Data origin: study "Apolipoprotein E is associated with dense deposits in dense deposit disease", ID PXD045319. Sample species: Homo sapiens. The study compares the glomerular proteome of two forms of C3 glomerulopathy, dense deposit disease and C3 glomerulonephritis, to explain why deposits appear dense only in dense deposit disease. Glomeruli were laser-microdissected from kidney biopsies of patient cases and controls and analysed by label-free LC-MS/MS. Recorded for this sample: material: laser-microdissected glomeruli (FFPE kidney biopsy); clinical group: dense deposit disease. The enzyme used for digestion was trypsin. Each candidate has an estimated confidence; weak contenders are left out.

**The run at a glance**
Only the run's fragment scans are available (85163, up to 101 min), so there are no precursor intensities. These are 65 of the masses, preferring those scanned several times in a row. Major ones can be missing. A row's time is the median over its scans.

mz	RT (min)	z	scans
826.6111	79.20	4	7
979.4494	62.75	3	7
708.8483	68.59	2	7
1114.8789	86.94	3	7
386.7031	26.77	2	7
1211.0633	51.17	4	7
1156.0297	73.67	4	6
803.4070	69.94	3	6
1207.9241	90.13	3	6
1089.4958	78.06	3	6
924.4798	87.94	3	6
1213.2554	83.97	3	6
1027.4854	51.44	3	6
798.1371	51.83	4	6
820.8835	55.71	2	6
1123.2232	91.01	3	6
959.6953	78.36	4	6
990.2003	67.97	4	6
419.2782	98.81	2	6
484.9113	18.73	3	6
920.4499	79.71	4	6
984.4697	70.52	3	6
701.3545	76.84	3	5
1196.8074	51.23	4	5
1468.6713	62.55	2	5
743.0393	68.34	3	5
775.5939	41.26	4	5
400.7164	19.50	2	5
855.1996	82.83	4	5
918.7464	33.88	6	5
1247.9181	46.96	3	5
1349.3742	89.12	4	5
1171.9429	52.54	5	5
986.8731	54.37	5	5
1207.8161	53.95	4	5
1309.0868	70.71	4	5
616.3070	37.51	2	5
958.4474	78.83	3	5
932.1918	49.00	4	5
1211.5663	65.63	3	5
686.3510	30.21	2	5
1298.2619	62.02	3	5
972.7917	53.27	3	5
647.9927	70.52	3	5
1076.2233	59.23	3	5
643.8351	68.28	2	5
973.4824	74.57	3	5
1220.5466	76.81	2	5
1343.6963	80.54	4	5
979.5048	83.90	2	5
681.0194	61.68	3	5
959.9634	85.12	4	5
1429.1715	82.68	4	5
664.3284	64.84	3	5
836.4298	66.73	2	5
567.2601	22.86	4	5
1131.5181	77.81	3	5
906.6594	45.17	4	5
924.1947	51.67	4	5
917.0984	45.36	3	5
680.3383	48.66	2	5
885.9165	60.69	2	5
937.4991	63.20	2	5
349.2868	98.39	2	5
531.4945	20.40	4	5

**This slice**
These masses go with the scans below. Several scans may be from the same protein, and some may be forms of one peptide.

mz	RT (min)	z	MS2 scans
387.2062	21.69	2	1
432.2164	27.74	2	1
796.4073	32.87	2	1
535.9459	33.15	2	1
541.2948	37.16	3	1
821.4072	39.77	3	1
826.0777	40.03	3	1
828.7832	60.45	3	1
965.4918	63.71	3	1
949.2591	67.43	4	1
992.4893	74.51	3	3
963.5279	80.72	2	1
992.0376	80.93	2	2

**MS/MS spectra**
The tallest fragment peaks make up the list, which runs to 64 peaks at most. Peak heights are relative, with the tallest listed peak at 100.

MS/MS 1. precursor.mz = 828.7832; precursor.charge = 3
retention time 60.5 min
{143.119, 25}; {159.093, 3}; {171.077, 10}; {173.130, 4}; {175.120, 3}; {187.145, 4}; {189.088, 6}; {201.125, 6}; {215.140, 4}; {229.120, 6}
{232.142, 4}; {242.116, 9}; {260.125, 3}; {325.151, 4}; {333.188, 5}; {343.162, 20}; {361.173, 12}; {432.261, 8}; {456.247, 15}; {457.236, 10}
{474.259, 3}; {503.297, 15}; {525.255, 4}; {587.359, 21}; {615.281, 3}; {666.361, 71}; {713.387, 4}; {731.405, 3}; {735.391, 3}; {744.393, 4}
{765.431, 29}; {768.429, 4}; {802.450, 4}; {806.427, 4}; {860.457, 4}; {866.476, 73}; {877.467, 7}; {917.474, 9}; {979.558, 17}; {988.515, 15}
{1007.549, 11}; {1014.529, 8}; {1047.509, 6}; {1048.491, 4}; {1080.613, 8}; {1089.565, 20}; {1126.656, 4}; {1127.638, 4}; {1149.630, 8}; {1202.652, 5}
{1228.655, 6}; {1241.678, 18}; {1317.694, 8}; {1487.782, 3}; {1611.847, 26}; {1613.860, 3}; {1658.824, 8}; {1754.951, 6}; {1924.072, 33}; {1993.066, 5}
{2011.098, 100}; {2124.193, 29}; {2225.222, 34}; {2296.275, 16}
Marked peaks: y1 = 175.12; y2 = 232.14; y3 = 333.19; y4 = 432.26; y5 = 503.30; y6 = 666.36; y7 = 765.43; y8 = 866.48; y9 = 979.56; y10 = 1080.61; y15 = 1611.85; y15^2+ = 806.43; y18 = 1924.07; y19 = 2011.10; y20 = 2124.19; y21 = 2225.22; y22 = 2296.28; b2 = 189.09; b3 = 260.13; b4 = 361.17; b5 = 474.26; b8 = 731.41; b12 = 1126.66; b13 = 1241.68; b17^2+ = 860.46; y19-18 = 1993.07; b2-18 = 171.08; b3-18 = 242.12; b4-18 = 343.16; b5-18 = 456.25; b8-18 = 713.39; b15-18 = 1487.78; b15-18^2+ = 744.39; internal-IS-28 = 173.13; internal-TI-28 = 187.15; internal-IS = 201.13; internal-TI = 215.14
Call: STATISGLK(me)PGVDYTITVYAVTGR [high]
Protein: Fibronectin (FN1, P02751)

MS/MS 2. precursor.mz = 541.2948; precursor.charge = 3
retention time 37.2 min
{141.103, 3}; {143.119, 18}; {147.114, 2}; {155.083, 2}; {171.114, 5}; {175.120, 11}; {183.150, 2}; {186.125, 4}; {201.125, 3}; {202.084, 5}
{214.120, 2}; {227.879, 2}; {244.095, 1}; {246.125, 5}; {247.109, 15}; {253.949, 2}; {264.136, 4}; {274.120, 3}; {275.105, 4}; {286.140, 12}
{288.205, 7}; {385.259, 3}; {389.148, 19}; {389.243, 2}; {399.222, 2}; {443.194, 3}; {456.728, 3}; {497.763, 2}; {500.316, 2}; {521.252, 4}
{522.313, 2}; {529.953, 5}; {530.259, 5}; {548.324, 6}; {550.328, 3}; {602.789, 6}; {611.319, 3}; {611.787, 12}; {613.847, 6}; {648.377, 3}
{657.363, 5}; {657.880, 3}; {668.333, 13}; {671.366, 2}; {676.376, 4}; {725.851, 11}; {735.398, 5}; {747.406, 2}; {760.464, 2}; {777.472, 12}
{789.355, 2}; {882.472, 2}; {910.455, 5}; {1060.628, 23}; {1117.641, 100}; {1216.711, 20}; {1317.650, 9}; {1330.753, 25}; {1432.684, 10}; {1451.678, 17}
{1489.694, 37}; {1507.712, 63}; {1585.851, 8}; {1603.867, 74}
Marked peaks: y1 = 175.12; y2 = 288.21; y3 = 385.26; y4 = 548.32; y6 = 777.47; y6^2+ = 389.24; y9 = 1060.63; y10 = 1117.64; y11 = 1216.71; y12 = 1330.75; y13^2+ = 747.41; y10-18^2+ = 550.33; y12-17^2+ = 657.36; b2-18 = 274.12; b2-17 = 275.11; b3-17 = 389.15; b12-17 = 1317.65; a2 = 264.14; internal-PSVSK(me)Y = 676.38
Call: QYNVGPSVSK(me)YPLR [high]
Protein: Fibronectin (FN1, P02751)

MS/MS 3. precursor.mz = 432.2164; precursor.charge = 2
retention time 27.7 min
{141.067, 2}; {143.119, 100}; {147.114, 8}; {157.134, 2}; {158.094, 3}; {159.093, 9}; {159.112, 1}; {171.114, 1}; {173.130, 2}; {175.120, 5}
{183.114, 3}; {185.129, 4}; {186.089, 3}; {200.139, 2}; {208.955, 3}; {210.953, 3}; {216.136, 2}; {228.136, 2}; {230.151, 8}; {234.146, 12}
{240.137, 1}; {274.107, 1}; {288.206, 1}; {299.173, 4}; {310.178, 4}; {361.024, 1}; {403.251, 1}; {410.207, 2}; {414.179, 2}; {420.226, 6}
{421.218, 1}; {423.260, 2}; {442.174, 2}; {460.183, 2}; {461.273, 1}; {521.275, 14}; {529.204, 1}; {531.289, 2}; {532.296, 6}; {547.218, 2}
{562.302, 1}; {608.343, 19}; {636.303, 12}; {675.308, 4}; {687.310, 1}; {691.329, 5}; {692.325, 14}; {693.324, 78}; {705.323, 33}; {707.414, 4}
Marked peaks: y1 = 147.11; y2 = 234.15; y3 = 420.23; y4 = 521.28; y5 = 636.30; y6 = 693.32; b1 = 171.11; b2 = 228.14; y2-18 = 216.14; y6-18 = 675.31; a1 = 143.12; a2 = 200.14; internal-GDT = 274.11; internal-GDTW = 460.18; immonium W = 159.09
Call: (cam)-IGDTWSK [high]
Protein: Fibronectin (FN1, P02751)

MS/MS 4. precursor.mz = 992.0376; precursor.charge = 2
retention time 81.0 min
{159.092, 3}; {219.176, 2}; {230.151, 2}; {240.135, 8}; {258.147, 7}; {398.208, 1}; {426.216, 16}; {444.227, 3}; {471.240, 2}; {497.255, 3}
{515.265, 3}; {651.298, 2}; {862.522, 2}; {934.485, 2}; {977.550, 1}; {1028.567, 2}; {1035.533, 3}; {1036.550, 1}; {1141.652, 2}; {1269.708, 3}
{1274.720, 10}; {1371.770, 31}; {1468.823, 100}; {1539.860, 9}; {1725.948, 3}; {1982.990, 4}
Marked peaks: y7 = 862.52; y8 = 977.55; y11 = 1274.72; y12 = 1371.77; y13 = 1468.82; y14 = 1539.86; y15 = 1725.95; b2 = 258.15; b3 = 444.23; b4 = 515.27; b2-18 = 240.14; b3-18 = 426.22; b4-18 = 497.26; a2 = 230.15; immonium W = 159.09
Call: (cam)-VTWAPPPSIDLTNFLVR [very low]
Protein: Fibronectin (FN1, P02751), if the peptide is right

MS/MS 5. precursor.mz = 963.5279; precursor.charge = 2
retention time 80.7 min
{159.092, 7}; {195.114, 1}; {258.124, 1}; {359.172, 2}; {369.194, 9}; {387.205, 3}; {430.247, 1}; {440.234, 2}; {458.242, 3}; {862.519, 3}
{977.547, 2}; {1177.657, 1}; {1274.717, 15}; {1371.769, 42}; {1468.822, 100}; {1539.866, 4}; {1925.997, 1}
Marked peaks: y7 = 862.52; y8 = 977.55; y10 = 1177.66; y11 = 1274.72; y12 = 1371.77; y13 = 1468.82; y14 = 1539.87; b3 = 387.21; b4 = 458.24; b3-18 = 369.19; b4-18 = 440.23; a4 = 430.25; internal-PP = 195.11; internal-WA = 258.12; internal-TWA = 359.17; immonium W = 159.09
Call: VTWAPPPSIDLTNFLVR [high]
Protein: Fibronectin (FN1, P02751)

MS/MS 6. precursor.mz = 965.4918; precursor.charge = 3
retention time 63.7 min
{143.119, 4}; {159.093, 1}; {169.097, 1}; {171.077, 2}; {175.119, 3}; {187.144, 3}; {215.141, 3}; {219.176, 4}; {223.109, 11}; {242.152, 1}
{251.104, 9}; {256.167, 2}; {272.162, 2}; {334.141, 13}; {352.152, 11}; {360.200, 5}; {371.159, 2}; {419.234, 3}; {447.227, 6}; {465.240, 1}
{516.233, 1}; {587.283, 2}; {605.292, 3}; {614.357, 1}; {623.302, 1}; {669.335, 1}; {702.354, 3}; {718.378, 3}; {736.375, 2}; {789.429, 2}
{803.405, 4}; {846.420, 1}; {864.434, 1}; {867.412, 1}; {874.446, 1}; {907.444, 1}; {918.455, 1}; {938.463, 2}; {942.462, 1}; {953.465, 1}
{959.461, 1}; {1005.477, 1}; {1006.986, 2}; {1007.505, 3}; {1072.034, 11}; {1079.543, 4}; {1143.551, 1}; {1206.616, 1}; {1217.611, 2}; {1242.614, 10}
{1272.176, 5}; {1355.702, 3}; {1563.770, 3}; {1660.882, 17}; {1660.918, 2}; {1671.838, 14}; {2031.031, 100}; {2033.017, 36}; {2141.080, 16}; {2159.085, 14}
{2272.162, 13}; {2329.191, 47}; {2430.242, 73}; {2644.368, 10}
Marked peaks: y1 = 175.12; y3 = 360.20; y6 = 702.35; y7 = 803.41; y9 = 1079.54; y10 = 1242.61; y11 = 1355.70; y13 = 1660.88; y17 = 2031.03; y18 = 2159.09; y19 = 2272.16; y20 = 2329.19; y21 = 2430.24; y22^2+ = 1272.18; y23 = 2644.37; b2 = 251.10; b3 = 352.15; b4 = 465.24; b6 = 623.30; y17-17^2+ = 1007.51; y18-18 = 2141.08; y21-18^2+ = 1206.62; b3-18 = 334.14; b4-18 = 447.23; b6-18 = 605.29; b7-18 = 718.38; a2 = 223.11; internal-TI-28 = 187.14; internal-TI = 215.14; internal-LQ = 242.15; internal-ITG = 272.16; internal-PGTD = 371.16
Call: SYTITGLQPGTDYK(me)IYLYTLNDNAR [high]
Protein: Fibronectin (FN1, P02751)

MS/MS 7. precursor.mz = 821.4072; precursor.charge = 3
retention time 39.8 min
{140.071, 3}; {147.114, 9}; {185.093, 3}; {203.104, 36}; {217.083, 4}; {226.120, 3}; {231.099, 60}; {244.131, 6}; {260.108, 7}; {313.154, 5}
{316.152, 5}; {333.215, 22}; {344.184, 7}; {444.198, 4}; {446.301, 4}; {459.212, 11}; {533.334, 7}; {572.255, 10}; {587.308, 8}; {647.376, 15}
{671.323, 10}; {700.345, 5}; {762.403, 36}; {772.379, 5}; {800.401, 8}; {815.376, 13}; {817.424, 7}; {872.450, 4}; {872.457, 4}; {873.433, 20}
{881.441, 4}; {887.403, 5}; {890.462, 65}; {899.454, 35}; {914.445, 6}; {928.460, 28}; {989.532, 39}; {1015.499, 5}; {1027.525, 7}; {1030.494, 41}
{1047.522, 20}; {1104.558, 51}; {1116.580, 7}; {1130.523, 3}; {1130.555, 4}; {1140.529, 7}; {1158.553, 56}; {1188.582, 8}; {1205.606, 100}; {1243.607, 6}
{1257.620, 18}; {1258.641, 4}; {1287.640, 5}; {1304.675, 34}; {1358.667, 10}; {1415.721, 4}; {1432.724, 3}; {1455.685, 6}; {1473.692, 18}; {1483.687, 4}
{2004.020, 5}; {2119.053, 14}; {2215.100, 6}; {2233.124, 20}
Marked peaks: y1 = 147.11; y3 = 333.22; y4 = 446.30; y5 = 533.33; y6 = 647.38; y7 = 762.40; y8 = 890.46; y9 = 989.53; y10 = 1104.56; y11 = 1205.61; y12 = 1304.68; y13 = 1432.72; y18 = 2004.02; y19 = 2119.05; y20^2+ = 1116.58; b2 = 231.10; b3 = 344.18; b4 = 459.21; b5 = 587.31; b8 = 899.45; b9 = 1030.49; b10 = 1158.55; b11 = 1257.62; b12 = 1358.67; b13 = 1473.69; y8-18 = 872.45; y8-17 = 873.43; y11-17 = 1188.58; y12-17 = 1287.64; y13-17 = 1415.72; y20-17 = 2215.10; b8-18 = 881.44; b12-17^2+ = 671.32; b13-18 = 1455.69; a2 = 203.10; a10 = 1130.56; internal-PS = 185.09; internal-TD = 217.08; internal-DK = 244.13; internal-QM = 260.11; internal-PSQ = 313.15; internal-VTD = 316.15; internal-PSQMQ = 572.26
Call: TEIDKPSQMQVTDVQDNSISVK [very high]
Protein: Fibronectin (FN1, P02751)

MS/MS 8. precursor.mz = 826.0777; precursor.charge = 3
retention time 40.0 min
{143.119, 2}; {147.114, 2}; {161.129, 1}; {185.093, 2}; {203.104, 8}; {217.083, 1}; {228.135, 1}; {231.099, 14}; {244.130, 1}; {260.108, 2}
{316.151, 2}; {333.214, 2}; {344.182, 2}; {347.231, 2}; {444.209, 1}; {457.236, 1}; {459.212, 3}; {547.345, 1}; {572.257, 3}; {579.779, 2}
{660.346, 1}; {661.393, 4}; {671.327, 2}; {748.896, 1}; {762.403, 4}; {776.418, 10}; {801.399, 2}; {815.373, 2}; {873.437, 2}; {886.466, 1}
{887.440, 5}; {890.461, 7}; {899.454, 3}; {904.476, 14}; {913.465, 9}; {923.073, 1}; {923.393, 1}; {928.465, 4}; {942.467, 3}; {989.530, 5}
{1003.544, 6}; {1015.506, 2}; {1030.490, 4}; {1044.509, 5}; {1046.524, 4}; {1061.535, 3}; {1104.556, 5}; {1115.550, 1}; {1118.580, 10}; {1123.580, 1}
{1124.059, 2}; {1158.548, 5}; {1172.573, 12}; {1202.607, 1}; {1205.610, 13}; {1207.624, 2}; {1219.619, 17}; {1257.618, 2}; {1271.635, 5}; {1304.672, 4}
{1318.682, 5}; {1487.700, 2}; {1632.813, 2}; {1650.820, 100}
Marked peaks: none
Call: unidentified

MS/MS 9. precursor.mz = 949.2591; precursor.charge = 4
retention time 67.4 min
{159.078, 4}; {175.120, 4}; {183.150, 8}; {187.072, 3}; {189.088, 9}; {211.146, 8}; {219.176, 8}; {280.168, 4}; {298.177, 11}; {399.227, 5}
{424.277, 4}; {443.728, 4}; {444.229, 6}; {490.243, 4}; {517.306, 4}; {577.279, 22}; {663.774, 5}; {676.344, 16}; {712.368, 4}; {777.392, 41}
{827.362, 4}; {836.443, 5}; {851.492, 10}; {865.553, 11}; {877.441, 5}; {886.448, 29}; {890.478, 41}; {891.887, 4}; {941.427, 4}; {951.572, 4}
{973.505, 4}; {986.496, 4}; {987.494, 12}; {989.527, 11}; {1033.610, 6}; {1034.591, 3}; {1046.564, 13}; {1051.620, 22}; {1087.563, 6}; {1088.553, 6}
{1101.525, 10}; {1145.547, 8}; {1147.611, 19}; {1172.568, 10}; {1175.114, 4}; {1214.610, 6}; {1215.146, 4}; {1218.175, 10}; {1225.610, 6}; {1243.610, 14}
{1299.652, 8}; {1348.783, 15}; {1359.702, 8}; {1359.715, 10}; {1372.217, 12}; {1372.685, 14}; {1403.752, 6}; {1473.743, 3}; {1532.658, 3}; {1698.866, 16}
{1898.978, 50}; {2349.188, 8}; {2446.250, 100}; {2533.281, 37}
Marked peaks: y1 = 175.12; y3 = 490.24; y4 = 577.28; y5 = 676.34; y6 = 777.39; y7 = 890.48; y9 = 1046.56; y10 = 1147.61; y12 = 1359.70; y13 = 1473.74; y21 = 2349.19; y22 = 2446.25; y23 = 2533.28; y25^2+ = 1372.22; b2 = 187.07; b10 = 1051.62; b13 = 1348.78; b23^2+ = 1218.18; y22-18^2+ = 1214.61; b10-18 = 1033.61; b10-17 = 1034.59; b10-18^2+ = 517.31; a2 = 159.08; internal-PI-28 = 183.15; internal-PI = 211.15; internal-VTP-18 = 280.17; internal-VTP = 298.18; internal-TPLS = 399.23
Call: DAPIVNK(me)VVTPLSPPTNLHLEANPDTGVLTVSWER [moderate]
Protein: Fibronectin (FN1, P02751), if the peptide is right

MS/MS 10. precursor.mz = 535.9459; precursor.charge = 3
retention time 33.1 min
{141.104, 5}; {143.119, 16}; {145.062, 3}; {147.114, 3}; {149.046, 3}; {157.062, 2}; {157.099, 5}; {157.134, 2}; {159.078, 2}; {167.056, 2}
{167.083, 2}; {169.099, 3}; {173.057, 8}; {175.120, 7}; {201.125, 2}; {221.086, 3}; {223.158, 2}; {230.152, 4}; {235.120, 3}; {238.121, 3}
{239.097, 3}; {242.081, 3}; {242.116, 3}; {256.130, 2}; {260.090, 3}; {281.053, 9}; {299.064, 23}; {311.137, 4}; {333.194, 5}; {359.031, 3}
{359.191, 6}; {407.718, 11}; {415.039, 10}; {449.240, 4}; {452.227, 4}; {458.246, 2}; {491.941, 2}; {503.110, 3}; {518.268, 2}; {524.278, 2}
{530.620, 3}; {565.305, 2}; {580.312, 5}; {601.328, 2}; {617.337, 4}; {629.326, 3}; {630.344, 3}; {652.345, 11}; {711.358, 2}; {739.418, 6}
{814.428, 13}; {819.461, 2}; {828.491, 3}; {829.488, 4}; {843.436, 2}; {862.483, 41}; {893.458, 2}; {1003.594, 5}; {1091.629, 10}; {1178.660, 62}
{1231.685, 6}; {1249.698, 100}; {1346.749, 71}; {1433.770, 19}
Marked peaks: y1 = 175.12; y3 = 452.23; y5 = 652.35; y7 = 862.48; y9 = 1091.63; y10 = 1178.66; y11 = 1249.70; y12 = 1346.75; y13 = 1433.77; b2 = 173.06; b3 = 260.09; y11-18 = 1231.69; b3-18 = 242.08; a2 = 145.06; internal-PA-28 = 141.10; internal-AS = 159.08; internal-PA = 169.10; internal-IS = 201.13; internal-SK(me) = 230.15; internal-SPA-18 = 238.12; internal-SPA = 256.13
Call: GDSPASSK(me)PISINYR [high]
Protein: Fibronectin (FN1, P02751)

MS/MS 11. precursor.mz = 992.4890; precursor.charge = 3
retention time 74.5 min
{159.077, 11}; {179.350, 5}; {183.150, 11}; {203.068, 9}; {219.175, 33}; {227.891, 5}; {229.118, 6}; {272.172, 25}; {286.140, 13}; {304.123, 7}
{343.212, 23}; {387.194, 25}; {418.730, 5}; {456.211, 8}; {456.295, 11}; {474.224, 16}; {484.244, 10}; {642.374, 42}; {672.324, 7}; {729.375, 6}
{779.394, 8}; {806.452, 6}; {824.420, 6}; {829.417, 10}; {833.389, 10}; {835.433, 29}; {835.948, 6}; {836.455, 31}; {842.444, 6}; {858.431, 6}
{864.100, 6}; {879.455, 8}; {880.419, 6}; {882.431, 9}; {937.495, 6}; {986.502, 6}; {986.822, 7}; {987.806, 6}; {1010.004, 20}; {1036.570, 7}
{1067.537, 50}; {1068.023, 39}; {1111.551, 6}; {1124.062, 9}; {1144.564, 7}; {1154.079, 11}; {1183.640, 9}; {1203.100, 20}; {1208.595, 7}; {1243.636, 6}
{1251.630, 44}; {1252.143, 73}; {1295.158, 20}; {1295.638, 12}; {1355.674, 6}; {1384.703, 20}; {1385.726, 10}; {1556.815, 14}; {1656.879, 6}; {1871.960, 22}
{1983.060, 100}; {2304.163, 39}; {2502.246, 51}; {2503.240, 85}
Marked peaks: y2 = 272.17; y3 = 343.21; y4 = 456.30; y5 = 642.37; y6 = 836.46; y6^2+ = 418.73; y8 = 1036.57; y9 = 1183.64; y11 = 1384.70; y13 = 1556.82; y14^2+ = 835.43; y16 = 1871.96; y17^2+ = 1010.00; y18^2+ = 1067.54; y19^2+ = 1124.06; y20 = 2304.16; y21^2+ = 1203.10; y22 = 2502.25; y22^2+ = 1251.63; y23^2+ = 1295.16; b2 = 159.08; b4 = 387.19; b5 = 474.22; b7 = 672.32; b5-18 = 456.21; b9-18 = 824.42; p-18^3+ = 986.50; p-17^3+ = 986.82; internal-DS = 203.07; internal-LD = 229.12; internal-GLD = 286.14; internal-PTGID = 484.24; y22 isotope = 2503.24
Call: TGLDSPTGIDFSDITANSFTVH(cam)WIAPR [high]
Protein: Fibronectin (FN1, P02751)

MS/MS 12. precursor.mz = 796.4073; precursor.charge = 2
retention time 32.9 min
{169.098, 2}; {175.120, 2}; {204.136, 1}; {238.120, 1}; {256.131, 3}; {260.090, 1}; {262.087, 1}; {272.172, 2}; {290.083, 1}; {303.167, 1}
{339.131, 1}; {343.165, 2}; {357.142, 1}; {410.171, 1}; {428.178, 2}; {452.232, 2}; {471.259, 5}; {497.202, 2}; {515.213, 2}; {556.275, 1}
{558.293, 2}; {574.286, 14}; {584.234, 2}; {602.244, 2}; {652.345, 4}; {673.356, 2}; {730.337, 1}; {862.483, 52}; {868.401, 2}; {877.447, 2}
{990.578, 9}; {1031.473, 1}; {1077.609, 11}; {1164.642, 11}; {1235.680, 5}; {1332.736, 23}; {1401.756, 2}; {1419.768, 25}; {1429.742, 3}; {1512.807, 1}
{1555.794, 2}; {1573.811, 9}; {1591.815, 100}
Relative to scan 10, this peptide measures about 14.02 Da lighter. The peaks in common include scan 10's b3, y1, y3, y5 and y7. Moved by the same mass: scan 10's y9 to 1077.61, y10 to 1164.64, y11 to 1235.68, y12 to 1332.74, y13 to 1419.77.
Marked peaks: y1 = 175.12; y3 = 452.23; y5 = 652.35; y7 = 862.48; y8 = 990.58; y9 = 1077.61; y10 = 1164.64; y11 = 1235.68; y12 = 1332.74; y13 = 1419.77; b3 = 260.09; b4 = 357.14; b5 = 428.18; b6 = 515.21; b7 = 602.24; b8 = 730.34; y13-18 = 1401.76; b4-18 = 339.13; b5-18 = 410.17; b6-18 = 497.20; b7-18 = 584.23; p = 1591.82; internal-PA = 169.10; internal-SPA-18 = 238.12; internal-SPA = 256.13; internal-SSK = 303.17; internal-SPAS = 343.17; internal-PASSK = 471.26
Call: GDSPASSKPISINYR [very high]
Protein: Fibronectin (FN1, P02751)

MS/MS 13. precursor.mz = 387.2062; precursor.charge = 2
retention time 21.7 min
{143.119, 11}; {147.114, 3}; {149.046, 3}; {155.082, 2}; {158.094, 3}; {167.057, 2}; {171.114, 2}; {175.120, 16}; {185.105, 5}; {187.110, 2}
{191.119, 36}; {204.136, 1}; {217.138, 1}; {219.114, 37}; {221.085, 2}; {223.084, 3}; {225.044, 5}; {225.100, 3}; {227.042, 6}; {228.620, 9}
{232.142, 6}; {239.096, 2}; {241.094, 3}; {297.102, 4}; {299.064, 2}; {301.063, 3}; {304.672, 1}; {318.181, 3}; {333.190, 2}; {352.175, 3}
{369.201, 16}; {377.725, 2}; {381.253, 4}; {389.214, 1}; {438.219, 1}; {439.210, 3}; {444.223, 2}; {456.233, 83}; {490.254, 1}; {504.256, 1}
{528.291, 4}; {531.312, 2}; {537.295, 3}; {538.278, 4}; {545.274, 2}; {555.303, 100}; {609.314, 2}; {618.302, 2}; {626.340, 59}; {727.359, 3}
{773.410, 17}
Marked peaks: y1 = 175.12; y2 = 232.14; y3 = 369.20; y4 = 456.23; y4^2+ = 228.62; y5 = 555.30; y6 = 626.34; b2 = 219.11; b3 = 318.18; y1-17 = 158.09; y3-17 = 352.18; y4-18 = 438.22; y4-17 = 439.21; y5-18 = 537.30; y5-17 = 538.28; y6-17 = 609.31; y6-18^2+ = 304.67; a2 = 191.12; p = 773.41; internal-AV-28 = 143.12; internal-AV = 171.11; internal-VS = 187.11; internal-SH = 225.10
Call: FAVSHGR [very high]
Protein: Fibronectin (FN1, P02751)

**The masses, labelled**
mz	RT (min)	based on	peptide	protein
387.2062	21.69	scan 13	FAVSHGR	FN1
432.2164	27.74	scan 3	(cam)-IGDTWSK	FN1
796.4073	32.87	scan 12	GDSPASSKPISINYR	FN1
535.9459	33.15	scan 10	GDSPASSK(me)PISINYR	FN1
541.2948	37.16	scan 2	QYNVGPSVSK(me)YPLR	FN1
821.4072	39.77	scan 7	TEIDKPSQMQVTDVQDNSISVK	FN1
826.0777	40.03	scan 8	no label	-
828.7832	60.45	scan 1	STATISGLK(me)PGVDYTITVYAVTGR	FN1
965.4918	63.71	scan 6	SYTITGLQPGTDYK(me)IYLYTLNDNAR	FN1
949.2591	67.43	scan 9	DAPIVNK(me)VVTPLSPPTNLHLEANPDTGVLTVSWER (uncertain)	FN1, if the peptide is right
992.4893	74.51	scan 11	TGLDSPTGIDFSDITANSFTVH(cam)WIAPR	FN1
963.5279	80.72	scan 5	VTWAPPPSIDLTNFLVR	FN1
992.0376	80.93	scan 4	(cam)-VTWAPPPSIDLTNFLVR (only a guess)	FN1, if the peptide is right

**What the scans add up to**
- Scans 1, 2, 3, 5, 6, 7, 10, 11, 12 and 13: 9 peptides of Fibronectin (FN1, P02751). These scans cover residues 242-248, 978-984, 1041-1054, 1376-1392, 1447-1473, 1592-1652 and 1958-1982 of its 2477 residues. Scans 4 and 9 may belong here too.